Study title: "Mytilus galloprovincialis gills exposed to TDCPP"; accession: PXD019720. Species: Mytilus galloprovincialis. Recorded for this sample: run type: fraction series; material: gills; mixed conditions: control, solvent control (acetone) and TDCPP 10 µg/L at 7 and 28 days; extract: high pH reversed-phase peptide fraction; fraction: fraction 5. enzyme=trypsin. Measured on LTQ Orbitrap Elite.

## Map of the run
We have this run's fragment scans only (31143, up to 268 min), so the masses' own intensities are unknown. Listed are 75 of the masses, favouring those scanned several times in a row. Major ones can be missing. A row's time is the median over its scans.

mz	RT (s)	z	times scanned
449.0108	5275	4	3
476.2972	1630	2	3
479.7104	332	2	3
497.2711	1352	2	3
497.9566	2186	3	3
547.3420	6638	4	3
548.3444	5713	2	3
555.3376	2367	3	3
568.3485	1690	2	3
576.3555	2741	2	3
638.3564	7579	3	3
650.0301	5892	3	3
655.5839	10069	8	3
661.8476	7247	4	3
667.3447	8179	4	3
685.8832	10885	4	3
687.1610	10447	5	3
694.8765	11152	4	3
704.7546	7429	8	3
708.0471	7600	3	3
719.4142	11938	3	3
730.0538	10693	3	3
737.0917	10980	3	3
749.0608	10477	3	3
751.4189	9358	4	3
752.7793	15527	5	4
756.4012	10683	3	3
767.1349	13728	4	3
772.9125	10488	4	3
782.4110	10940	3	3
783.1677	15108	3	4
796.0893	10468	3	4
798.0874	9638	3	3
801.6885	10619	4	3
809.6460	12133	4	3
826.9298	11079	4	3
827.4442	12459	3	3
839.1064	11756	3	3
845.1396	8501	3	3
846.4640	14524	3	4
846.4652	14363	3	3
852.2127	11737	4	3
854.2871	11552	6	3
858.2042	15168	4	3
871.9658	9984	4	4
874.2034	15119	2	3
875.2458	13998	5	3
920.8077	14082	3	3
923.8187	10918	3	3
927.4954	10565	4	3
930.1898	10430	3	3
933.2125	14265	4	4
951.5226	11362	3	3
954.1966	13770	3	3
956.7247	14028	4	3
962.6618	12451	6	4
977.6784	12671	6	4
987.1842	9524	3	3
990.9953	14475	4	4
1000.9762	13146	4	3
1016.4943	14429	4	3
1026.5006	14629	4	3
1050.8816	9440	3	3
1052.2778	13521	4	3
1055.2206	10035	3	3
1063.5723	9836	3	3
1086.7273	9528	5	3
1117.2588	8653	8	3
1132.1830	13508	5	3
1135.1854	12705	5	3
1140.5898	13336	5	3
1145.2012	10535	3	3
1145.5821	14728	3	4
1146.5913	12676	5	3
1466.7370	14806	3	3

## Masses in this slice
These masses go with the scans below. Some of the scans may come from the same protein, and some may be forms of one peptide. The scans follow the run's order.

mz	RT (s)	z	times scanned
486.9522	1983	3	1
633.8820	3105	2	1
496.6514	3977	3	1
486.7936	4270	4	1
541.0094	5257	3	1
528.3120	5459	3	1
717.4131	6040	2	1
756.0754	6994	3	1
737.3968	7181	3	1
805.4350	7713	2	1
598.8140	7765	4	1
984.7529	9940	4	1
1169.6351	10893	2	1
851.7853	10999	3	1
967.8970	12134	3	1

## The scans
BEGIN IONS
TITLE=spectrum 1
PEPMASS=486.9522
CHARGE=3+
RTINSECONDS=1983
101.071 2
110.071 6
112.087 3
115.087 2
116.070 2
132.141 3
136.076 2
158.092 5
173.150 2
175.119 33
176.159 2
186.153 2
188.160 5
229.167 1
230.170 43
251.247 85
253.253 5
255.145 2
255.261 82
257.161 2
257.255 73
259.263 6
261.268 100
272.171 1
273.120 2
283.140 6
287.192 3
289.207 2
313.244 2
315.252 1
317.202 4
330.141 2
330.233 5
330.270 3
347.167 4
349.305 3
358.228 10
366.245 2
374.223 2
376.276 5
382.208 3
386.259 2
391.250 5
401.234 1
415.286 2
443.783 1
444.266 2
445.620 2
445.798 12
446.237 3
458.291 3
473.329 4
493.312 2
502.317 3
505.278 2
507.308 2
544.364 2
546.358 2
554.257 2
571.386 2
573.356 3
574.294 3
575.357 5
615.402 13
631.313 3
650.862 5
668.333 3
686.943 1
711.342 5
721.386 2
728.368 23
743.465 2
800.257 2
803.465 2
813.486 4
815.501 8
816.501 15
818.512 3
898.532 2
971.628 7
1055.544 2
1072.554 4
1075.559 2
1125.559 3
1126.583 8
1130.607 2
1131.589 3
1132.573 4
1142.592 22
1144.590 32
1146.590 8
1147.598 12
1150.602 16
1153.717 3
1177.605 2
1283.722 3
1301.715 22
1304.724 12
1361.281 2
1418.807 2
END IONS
Fragment annotation: 230.17 intact tag | 175.12 y1+ | 728.37 y7+ | 158.09 y1-NH3+ | 711.34 y7-NH3+ | 317.20 b1+ | 347.17 y3+ | 446.24 y4+ | 574.29 y5+ | 112.09 imm R-NH3 | 631.31 y6+ | 289.21 a1+ | 273.12 y2-NH3+ | 366.25 b3++ | 330.14 y3-NH3+ | 101.07 imm Q | 507.31 b6++ | 374.22 b2+
Best hit: [TMT6plex]-SGK[TMT6plex]PGQVGDR, good, 90%

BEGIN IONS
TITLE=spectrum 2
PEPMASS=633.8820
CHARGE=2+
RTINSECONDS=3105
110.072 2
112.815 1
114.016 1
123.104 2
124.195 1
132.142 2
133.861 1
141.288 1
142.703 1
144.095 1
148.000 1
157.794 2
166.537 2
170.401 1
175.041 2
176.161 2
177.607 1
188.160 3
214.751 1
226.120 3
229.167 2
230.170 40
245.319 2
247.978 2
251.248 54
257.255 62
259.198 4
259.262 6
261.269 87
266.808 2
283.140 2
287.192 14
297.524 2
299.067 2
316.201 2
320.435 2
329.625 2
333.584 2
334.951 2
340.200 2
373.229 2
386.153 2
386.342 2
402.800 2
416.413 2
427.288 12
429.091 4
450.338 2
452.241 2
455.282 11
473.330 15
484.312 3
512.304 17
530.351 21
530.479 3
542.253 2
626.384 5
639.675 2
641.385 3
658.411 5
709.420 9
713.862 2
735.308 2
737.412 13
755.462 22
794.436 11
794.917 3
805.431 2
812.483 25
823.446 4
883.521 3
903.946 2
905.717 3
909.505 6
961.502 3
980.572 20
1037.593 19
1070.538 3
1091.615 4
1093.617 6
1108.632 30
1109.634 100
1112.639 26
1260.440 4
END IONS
Fragment annotation: 230.17 intact tag | 812.48 y6+ | 755.46 y5+ | 530.35 y3+ | 980.57 y8+ | 512.30 b4+ | 473.33 y2+ | 287.19 b1+ | 737.41 b6+ | 427.29 a3+ | 794.44 b7+ | 455.28 b3+ | 709.42 a6+ | 658.41 y4+ | 259.20 a1+ | 883.52 y7+ | 641.39 y4-NH3+ | 484.31 a4+ | 226.12 internal PAG | 283.14 internal GPQ
Best hit: [TMT6plex]-GPAGPQGPK[TMT6plex], firm, 99%

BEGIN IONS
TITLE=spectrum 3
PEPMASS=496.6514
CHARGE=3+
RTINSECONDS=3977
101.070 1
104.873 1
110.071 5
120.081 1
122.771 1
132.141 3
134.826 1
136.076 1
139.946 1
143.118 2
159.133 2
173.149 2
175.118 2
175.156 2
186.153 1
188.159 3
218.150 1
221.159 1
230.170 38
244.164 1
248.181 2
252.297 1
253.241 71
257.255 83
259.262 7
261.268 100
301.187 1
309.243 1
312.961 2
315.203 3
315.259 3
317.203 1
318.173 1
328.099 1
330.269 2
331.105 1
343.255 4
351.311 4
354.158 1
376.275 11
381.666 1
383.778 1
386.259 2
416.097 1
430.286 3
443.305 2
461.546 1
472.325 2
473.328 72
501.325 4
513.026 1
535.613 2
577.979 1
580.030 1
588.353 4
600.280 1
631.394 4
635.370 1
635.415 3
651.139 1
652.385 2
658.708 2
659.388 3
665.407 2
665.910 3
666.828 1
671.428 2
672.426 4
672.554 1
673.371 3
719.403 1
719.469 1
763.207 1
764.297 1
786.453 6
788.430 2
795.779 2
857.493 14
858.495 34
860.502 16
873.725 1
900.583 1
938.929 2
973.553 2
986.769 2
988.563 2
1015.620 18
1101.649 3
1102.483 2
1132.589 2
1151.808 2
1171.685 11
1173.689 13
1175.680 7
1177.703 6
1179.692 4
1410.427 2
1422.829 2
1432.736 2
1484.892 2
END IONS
Fragment annotation: 473.33 y2+ | 230.17 intact tag | 1015.62 b5+ | 376.28 y1+ | 343.26 b1+ | 588.35 y3+ | 315.26 a1+ | 659.39 y4+ | 788.43 y5+ | 900.58 b4+
Best hit: [TMT6plex]-LK[TMT6plex]EADPK[TMT6plex], firm, 99%

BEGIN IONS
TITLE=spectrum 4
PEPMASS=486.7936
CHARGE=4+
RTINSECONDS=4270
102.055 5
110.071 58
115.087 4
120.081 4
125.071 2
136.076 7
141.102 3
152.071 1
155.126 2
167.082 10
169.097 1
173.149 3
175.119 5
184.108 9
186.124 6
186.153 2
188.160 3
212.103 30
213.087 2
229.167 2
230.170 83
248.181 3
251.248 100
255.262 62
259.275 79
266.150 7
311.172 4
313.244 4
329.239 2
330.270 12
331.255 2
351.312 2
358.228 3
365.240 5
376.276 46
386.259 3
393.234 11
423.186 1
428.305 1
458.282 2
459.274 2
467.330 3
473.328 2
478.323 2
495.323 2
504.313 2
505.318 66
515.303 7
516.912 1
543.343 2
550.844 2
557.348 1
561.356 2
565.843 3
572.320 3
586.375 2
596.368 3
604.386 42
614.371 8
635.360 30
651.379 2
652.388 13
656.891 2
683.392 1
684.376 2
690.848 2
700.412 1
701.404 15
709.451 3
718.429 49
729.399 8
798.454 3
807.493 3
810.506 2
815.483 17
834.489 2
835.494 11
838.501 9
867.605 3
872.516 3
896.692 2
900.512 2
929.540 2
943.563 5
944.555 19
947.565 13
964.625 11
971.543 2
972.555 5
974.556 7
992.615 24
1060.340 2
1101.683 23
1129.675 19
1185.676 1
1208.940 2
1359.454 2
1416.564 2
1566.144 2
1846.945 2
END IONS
Fragment annotation: 230.17 intact tag | 505.32 y2+ | 110.07 imm H | 718.43 y4+ | 376.28 y1+ | 604.39 y3+ | 635.36 b3+ | 992.62 b4+ | 1101.68 a5+ | 1129.68 b5+ | 815.48 y5+ | 701.40 y4-NH3+ | 964.63 a4+ | 393.23 b1+ | 136.08 imm Y | 365.24 a1+ | 102.06 imm E | 311.17 internal PNV | 798.45 y5-NH3+ | 478.32 a2+ | 586.38 y3-H2O+ | 700.41 y4-H2O+
Best hit: [TMT6plex]-YLEK[TMT6plex]HPNVEK[TMT6plex], firm, 99%

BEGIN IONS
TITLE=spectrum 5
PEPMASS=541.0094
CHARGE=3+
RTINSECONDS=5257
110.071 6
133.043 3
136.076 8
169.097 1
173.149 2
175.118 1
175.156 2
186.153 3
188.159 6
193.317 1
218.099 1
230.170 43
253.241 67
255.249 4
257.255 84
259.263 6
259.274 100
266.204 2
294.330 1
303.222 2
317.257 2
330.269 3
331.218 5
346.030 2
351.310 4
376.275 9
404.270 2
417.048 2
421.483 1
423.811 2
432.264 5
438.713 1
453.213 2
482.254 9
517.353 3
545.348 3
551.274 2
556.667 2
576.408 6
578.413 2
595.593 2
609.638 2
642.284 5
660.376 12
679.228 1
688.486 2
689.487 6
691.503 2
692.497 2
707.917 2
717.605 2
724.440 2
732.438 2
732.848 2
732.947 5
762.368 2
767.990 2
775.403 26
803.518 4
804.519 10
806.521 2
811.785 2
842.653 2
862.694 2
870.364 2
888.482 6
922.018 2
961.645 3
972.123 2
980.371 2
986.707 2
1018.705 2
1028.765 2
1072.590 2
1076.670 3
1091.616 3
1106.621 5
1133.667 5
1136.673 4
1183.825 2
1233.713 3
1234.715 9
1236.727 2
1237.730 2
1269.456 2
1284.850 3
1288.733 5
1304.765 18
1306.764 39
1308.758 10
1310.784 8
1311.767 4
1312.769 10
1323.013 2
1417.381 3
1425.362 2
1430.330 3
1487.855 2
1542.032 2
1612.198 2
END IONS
Fragment annotation: 230.17 intact tag | 775.40 b5+ | 660.38 b4+ | 376.28 y1+ | 888.48 b6+ | 331.22 b1+ | 432.26 b2+ | 545.35 b3+ | 961.65 y4+ | 1076.67 y5+ | 517.35 a3+ | 303.22 a1+ | 404.27 a2+ | 423.81 y3++
Best hit: [TMT6plex]-TTIDDIK[TMT6plex]K[TMT6plex], good, 90%

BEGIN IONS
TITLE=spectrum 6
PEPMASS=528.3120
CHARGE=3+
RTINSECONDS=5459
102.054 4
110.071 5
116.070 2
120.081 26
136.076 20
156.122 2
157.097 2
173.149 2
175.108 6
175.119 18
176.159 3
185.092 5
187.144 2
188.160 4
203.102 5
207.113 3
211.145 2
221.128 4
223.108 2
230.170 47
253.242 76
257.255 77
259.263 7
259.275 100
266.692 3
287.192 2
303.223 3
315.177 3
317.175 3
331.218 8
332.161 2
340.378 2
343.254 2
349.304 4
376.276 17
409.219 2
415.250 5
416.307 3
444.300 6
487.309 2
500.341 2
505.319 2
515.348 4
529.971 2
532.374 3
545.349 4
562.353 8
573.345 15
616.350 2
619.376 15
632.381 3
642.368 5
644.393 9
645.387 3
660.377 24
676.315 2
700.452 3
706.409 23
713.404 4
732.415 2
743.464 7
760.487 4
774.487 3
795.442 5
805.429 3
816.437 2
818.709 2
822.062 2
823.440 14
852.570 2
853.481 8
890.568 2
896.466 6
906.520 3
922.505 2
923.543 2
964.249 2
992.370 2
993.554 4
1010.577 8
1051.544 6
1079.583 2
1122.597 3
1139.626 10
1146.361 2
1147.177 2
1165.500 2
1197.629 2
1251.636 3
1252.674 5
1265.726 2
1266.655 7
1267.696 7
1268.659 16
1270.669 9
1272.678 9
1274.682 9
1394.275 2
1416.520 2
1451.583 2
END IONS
Fragment annotation: 230.17 intact tag | 660.38 b4+ | 136.08 imm Y | 175.12 y1+ | 573.35 b3+ | 823.44 b5+ | 1139.63 y7+ | 644.39 y3-NH3+ | 331.22 b1+ | 1010.58 y6+ | 743.46 y4-NH3+ | 1051.54 b7+ | 444.30 b2+ | 795.44 a5+ | 642.37 b4-H2O+ | 993.55 y6-NH3+ | 102.05 imm E | 545.35 a3+ | 760.49 y4+ | 515.35 y2-NH3+ | 1122.60 y7-NH3+ | 805.43 b5-H2O+ | 906.52 y5-NH3+ | 416.31 a2+ | 303.22 a1+ | 266.69 y2++ | 532.37 y2+ | 632.38 a4+ | 922.51 b6+ | 923.54 y5+
Best hit: [TMT6plex]-TIESYVEK[TMT6plex]R, firm, 99%

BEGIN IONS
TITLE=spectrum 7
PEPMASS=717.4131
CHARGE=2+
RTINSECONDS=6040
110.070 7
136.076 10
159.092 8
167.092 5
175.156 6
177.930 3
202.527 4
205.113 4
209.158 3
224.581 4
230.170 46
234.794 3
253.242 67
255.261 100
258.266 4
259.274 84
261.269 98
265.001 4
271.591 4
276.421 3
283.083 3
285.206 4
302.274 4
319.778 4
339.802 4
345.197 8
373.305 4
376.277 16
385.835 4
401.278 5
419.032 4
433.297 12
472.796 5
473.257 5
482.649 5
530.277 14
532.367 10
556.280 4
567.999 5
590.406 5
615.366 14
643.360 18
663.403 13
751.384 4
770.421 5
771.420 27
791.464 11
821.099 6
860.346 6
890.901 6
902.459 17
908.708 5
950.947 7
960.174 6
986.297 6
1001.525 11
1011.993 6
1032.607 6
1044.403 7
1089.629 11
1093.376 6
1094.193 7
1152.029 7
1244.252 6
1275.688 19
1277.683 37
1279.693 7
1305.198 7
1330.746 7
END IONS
Fragment annotation: 230.17 intact tag | 771.42 b6+ | 643.36 b5+ | 902.46 b7+ | 376.28 y1+ | 530.28 b4+ | 615.37 a5+ | 663.40 y4+ | 433.30 y2+ | 1001.53 b8+ | 791.46 y5+ | 1089.63 y9+ | 532.37 y3+ | 345.20 b1+ | 1032.61 y8+ | 473.26 b3+
Best hit: [TMT6plex]-DGAGIQMVGK[TMT6plex], firm, 99%

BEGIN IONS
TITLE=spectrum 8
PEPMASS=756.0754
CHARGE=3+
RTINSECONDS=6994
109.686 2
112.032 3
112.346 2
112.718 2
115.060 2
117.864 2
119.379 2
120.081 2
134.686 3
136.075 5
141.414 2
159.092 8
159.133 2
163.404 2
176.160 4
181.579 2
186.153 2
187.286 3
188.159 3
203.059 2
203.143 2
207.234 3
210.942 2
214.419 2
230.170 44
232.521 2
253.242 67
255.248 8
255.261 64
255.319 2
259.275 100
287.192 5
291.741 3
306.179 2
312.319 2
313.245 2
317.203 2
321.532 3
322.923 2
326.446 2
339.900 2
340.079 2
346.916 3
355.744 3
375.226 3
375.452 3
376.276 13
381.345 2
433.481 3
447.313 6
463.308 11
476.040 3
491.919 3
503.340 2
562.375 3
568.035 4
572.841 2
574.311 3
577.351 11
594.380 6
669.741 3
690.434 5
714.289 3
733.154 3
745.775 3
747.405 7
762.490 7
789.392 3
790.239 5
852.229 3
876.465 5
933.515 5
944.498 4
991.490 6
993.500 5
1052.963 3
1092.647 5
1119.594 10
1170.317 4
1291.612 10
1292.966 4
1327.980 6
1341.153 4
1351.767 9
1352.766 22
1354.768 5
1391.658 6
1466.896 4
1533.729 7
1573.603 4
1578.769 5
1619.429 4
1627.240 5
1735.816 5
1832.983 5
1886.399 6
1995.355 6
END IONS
Fragment annotation: 230.17 intact tag | 376.28 y1+ | 577.35 y3+ | 463.31 y2+ | 1119.59 y7+ | 159.09 imm W | 287.19 b1+ | 690.43 y4+ | 933.52 y6+ | 574.31 b6++
Best hit: [TMT6plex]-GIC[Carbamidomethyl]K[TMT6plex]DDWNELNSK[TMT6plex], good, 90%

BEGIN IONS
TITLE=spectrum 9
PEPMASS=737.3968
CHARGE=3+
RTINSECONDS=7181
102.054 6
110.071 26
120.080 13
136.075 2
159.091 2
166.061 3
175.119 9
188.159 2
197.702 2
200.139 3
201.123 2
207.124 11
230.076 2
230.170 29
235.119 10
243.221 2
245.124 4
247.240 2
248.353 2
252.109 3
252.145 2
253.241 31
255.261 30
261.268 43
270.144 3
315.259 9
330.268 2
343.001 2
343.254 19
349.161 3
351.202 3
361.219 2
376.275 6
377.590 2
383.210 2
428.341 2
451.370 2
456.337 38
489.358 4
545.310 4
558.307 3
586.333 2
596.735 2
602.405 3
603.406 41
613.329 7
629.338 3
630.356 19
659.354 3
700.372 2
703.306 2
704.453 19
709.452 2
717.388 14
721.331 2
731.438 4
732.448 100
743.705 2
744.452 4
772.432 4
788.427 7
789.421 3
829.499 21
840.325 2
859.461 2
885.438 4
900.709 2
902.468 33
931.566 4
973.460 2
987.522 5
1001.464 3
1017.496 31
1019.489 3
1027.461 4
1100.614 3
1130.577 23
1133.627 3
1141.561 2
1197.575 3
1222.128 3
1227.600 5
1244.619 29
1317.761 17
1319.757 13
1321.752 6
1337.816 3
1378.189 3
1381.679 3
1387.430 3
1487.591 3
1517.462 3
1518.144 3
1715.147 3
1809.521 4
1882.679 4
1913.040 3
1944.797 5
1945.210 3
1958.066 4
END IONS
Fragment annotation: 732.45 b4+ | 603.41 b3+ | 456.34 b2+ | 902.47 y9+ | 1017.50 y10+ | 230.17 intact tag | 1244.62 y12+ | 110.07 imm H | 1130.58 y11+ | 829.50 b5+ | 630.36 y6+ | 343.25 b1+ | 704.45 a4+ | 717.39 y7+ | 120.08 imm F | 207.12 internal PH-CO | 235.12 internal PH | 175.12 y1+ | 315.26 a1+ | 788.43 y8+ | 613.33 y6-NH3+ | 102.05 imm E | 1227.60 y12-NH3+ | 245.12 y2-NH3+ | 885.44 y9-NH3+ | 270.14 internal PAT | 349.16 internal PHN | 252.11 internal HN | 1381.68 y13+ | 230.08 internal DN | 428.34 a2+ | 201.12 internal TV | 361.22 y3+
Best hit: [TMT6plex]-IIFEPHNIDNASPATVSR, firm, 99%

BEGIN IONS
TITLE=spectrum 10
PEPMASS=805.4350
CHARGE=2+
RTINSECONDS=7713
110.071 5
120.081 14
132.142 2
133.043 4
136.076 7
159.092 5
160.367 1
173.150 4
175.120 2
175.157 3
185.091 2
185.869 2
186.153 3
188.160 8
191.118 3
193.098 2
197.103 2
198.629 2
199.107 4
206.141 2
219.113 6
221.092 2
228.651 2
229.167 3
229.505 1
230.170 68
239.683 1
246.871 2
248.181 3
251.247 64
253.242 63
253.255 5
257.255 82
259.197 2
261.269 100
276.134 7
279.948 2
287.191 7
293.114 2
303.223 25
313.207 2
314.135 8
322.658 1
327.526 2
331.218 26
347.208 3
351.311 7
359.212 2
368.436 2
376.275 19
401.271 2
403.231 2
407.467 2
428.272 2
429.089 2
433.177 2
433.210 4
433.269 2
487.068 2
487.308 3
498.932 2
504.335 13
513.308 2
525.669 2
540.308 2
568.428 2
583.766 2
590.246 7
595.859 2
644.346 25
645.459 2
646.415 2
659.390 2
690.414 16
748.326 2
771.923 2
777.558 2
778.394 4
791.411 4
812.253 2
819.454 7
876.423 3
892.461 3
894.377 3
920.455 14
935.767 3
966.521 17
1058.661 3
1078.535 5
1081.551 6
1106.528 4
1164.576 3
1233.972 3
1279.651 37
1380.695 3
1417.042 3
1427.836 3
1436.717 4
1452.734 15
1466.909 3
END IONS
Fragment annotation: 230.17 intact tag | 1279.65 y8+ | 331.22 b1+ | 644.35 b4+ | 303.22 a1+ | 376.28 y1+ | 966.52 y5+ | 690.41 y3+ | 920.46 b6+ | 120.08 imm F | 504.34 y2+ | 314.14 internal PTD | 590.25 internal PTDFE | 819.45 y4+ | 1081.55 y6+ | 159.09 imm W | 1078.54 a7+ | 791.41 b5+ | 1106.53 b7+ | 487.31 y2-NH3+ | 892.46 a6+ | 1164.58 y7-H2O+ | 428.27 b2+
Best hit: [TMT6plex]-TPTDFEWQK[TMT6plex], firm, 99%

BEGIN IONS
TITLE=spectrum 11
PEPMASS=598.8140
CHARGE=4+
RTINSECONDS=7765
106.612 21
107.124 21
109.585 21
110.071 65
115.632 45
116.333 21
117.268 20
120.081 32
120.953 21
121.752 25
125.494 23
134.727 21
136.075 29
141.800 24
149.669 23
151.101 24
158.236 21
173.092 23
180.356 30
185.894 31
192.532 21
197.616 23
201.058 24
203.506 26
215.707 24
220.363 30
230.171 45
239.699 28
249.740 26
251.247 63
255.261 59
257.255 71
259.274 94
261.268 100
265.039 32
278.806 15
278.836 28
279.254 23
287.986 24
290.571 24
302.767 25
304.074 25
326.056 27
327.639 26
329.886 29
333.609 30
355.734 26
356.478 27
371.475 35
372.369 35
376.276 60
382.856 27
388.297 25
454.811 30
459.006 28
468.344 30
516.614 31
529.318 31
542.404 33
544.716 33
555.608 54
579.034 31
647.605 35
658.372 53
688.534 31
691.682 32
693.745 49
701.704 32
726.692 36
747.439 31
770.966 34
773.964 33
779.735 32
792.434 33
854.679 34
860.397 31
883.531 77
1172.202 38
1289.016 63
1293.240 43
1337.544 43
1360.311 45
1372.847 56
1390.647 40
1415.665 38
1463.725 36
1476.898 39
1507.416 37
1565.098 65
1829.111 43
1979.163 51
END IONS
Fragment annotation: nothing assigned
Best hit: no confident match

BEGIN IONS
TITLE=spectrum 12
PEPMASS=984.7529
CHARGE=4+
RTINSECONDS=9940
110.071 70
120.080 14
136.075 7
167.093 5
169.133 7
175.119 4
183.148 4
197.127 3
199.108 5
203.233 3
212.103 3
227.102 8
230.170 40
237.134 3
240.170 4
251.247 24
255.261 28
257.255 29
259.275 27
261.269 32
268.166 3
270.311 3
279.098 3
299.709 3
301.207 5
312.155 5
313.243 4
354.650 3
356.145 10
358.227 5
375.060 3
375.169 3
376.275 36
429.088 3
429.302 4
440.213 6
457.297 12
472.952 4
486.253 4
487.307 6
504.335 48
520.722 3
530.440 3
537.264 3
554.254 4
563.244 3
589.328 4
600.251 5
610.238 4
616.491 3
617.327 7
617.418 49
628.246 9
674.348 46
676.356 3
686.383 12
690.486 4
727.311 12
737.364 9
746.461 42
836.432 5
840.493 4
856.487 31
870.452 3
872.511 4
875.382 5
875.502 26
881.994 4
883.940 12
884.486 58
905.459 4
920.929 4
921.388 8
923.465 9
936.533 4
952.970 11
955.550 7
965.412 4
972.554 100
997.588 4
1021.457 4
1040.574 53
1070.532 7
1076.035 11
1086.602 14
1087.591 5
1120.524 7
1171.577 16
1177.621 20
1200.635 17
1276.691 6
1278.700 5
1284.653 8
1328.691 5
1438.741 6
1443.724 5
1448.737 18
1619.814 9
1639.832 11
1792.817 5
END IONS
Fragment annotation: 972.55 y6+ | 110.07 imm H | 884.49 b7+ | 1040.57 b9+ | 617.42 y3+ | 504.34 y2+ | 674.35 b5+ | 746.46 y4+ | 230.17 intact tag | 376.28 y1+ | 856.49 a7+ | 875.50 y5+ | 1177.62 b10+ | 1448.74 b13+ | 1200.64 y8+ | 1086.60 y7+ | 120.08 imm F | 457.30 b3+ | 883.94 b16++ | 1639.83 y12+ | 356.15 internal PEE | 1619.81 b15+ | 227.10 internal PE | 169.13 internal PV-CO | 617.33 b4+ | 440.21 internal PVDQ | 1276.69 b11+ | 487.31 y2-NH3+ | 312.16 internal PVD | 1443.72 y10+ | 199.11 internal PE-CO | 1328.69 y9+ | 301.21 b1+ | 358.23 b2+ | 554.25 internal PVDQN | 589.33 b10++ | 429.30 a3+ | 212.10 internal NP | 197.13 internal PV | 268.17 internal GPI | 237.13 internal HV
Best hit: [TMT6plex]-AGVC[Carbamidomethyl]GPIVGHVGDGNFHVFFPVDQNNPEELQK[TMT6plex], firm, 99%

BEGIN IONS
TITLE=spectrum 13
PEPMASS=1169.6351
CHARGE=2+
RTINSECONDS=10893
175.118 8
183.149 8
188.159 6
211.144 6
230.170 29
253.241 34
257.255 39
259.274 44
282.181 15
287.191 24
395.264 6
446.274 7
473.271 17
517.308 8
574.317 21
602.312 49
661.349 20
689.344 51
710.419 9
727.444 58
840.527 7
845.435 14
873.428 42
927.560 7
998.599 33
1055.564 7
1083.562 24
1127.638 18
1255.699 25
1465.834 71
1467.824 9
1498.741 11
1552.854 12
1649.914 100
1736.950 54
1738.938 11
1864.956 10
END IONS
Fragment annotation: 1649.91 y16+ | 1465.83 y14+ | 727.44 y7+ | 1736.95 y17+ | 689.34 b4+ | 602.31 b3+ | 873.43 b6+ | 998.60 y10+ | 230.17 intact tag | 1255.70 y12+ | 287.19 b1+ | 1083.56 b8+ | 574.32 a3+ | 661.35 a4+ | 1127.64 y11+ | 473.27 b2+ | 282.18 internal PIA | 845.44 a6+ | 1552.85 y15+ | 1498.74 b12+ | 710.42 y7-NH3+ | 175.12 y1+ | 183.15 internal PI-CO | 517.31 y5+ | 840.53 y8+ | 1055.56 a8+ | 446.27 y4+ | 927.56 y9+ | 211.14 internal PI | 395.26 internal IPIA
Best hit: [TMT6plex]-GWESPSPIQEASIPIALTGR, firm, 99%

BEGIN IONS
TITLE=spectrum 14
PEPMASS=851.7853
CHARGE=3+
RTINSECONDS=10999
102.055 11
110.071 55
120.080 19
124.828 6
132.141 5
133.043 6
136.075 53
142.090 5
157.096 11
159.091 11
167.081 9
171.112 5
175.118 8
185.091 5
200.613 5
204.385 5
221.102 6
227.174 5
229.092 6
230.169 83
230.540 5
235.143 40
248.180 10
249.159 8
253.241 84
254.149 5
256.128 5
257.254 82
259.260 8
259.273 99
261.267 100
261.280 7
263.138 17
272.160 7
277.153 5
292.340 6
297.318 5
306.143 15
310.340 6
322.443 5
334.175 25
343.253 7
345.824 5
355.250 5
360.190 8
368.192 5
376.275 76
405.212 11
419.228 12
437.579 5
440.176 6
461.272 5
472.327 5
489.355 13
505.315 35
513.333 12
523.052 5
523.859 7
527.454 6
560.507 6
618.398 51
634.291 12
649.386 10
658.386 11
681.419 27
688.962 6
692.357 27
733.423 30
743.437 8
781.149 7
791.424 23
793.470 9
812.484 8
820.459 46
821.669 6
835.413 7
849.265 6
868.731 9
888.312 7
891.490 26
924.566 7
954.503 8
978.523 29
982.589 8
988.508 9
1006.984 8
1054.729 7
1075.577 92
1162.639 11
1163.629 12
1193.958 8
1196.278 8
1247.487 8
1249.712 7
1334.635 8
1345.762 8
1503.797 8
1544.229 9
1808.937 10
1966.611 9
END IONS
Fragment annotation: 1075.58 y8+ | 230.17 intact tag | 376.28 y1+ | 136.08 imm Y | 618.40 y3+ | 820.46 y5+ | 235.14 a2+ | 505.32 y2+ | 733.42 y4+ | 978.52 y7+ | 891.49 y6+ | 334.18 b3+ | 263.14 b2+ | 306.14 internal AAY | 419.23 internal AAYL | 405.21 b4+ | 102.06 imm E | 272.16 internal LAS | 229.09 internal GGN | 254.15 internal LAS-H2O | 461.27 internal AYLL | 256.13 internal PSA
Best hit: YVAAYLLASLGGNANPSASDLEK[TMT6plex], firm, 99%

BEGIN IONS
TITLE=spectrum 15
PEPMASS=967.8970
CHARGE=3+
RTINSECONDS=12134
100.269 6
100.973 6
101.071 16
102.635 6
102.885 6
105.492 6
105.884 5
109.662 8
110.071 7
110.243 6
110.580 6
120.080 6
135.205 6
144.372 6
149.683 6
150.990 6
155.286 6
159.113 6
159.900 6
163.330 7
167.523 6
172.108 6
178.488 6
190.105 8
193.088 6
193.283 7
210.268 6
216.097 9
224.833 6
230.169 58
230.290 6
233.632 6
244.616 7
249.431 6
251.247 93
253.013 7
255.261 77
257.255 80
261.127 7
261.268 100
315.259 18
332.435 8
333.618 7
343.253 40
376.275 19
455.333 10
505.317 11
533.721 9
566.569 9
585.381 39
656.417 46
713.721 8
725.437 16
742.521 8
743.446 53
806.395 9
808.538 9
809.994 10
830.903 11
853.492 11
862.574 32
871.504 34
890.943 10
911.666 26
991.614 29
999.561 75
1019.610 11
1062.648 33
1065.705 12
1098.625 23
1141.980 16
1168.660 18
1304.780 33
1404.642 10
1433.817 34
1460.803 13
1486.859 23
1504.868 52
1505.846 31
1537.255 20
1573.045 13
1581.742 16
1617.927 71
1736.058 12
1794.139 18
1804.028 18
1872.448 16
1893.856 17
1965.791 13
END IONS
Fragment annotation: 999.56 b7+ | 1617.93 y10+ | 230.17 intact tag | 743.45 b5+ | 1504.87 y9+ | 656.42 b4+ | 343.25 b1+ | 585.38 b3+ | 871.50 b6+ | 1433.82 y8+ | 1062.65 y5+ | 1304.78 y7+ | 862.57 y3+ | 991.61 y4+ | 1486.86 y9-H2O+ | 1098.63 b8+ | 376.28 y1+ | 1804.03 y12+ | 315.26 a1+ | 725.44 b5-H2O+ | 101.07 imm Q | 853.49 b6-H2O+ | 505.32 y2+ | 216.10 internal SQ
Best hit: [TMT6plex]-LIEASQQVSVLAEELAEK[TMT6plex]EK[TMT6plex], firm, 99%

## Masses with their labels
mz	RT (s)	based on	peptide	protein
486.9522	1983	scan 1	[TMT6plex]-SGK[TMT6plex]PGQVGDR	Collagen, type V/XI/XXIV/XXVII, alpha (A0A8B6G747)
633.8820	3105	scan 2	[TMT6plex]-GPAGPQGPK[TMT6plex]	Collagen, type V/XI/XXIV/XXVII, alpha (A0A8B6G747)
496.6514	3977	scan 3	[TMT6plex]-LK[TMT6plex]EADPK[TMT6plex]	Serine racemase (A0A8B6D8G7)
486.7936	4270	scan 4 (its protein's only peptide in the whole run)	[TMT6plex]-YLEK[TMT6plex]HPNVEK[TMT6plex]	cystathionine gamma-lyase (A0A3L5TR45) (rests on one peptide)
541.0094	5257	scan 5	[TMT6plex]-TTIDDIK[TMT6plex]K[TMT6plex]	Serine racemase (A0A8B6D8G7)
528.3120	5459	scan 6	[TMT6plex]-TIESYVEK[TMT6plex]R	Dynein heavy chain, axonemal (A0A8B6FN07)
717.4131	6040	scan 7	[TMT6plex]-DGAGIQMVGK[TMT6plex]	Collagen, type V/XI/XXIV/XXVII, alpha (A0A8B6G747)
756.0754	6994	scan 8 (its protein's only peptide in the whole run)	[TMT6plex]-GIC[Carbamidomethyl]K[TMT6plex]DDWNELNSK[TMT6plex]	Uncharacterized protein (A0A8B6E213) (rests on one peptide)
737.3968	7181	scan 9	[TMT6plex]-IIFEPHNIDNASPATVSR	Dynein heavy chain, axonemal (A0A8B6FN07)
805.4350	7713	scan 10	[TMT6plex]-TPTDFEWQK[TMT6plex]	Dynein heavy chain, axonemal (A0A8B6FN07)
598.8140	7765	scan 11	not assigned	-
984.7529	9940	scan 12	[TMT6plex]-AGVC[Carbamidomethyl]GPIVGHVGDGNFHVFFPVDQNNPEELQK[TMT6plex]	Probable D-lactate dehydrogenase, mitochondrial (A0A8B6G6Z2)
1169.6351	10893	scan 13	[TMT6plex]-GWESPSPIQEASIPIALTGR	RNA helicase (A0A126Q9D7)
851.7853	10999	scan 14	YVAAYLLASLGGNANPSASDLEK[TMT6plex]	Large ribosomal subunit protein P2 (B6ZCB1)
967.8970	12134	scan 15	[TMT6plex]-LIEASQQVSVLAEELAEK[TMT6plex]EK[TMT6plex]	Dynein heavy chain, axonemal (A0A8B6FN07)

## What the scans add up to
- Scans 1, 2 and 7: 3 peptides of Collagen, type V/XI/XXIV/XXVII, alpha (MGAL_10B040765, A0A8B6G747). These scans cover residues 97-106, 211-219 and 615-624 of its 1179 residues.
- Scans 3 and 5: 2 peptides of Serine racemase (MGAL_10B036410, A0A8B6D8G7). These scans cover residues 5-12 and 65-71 of its 331 residues.
- Scans 6, 9, 10 and 15: 4 peptides of Dynein heavy chain, axonemal (MGAL_10B002493, A0A8B6FN07). These scans cover residues 1248-1256, 1713-1730, 1972-1980 and 2551-2570 of its 3966 residues.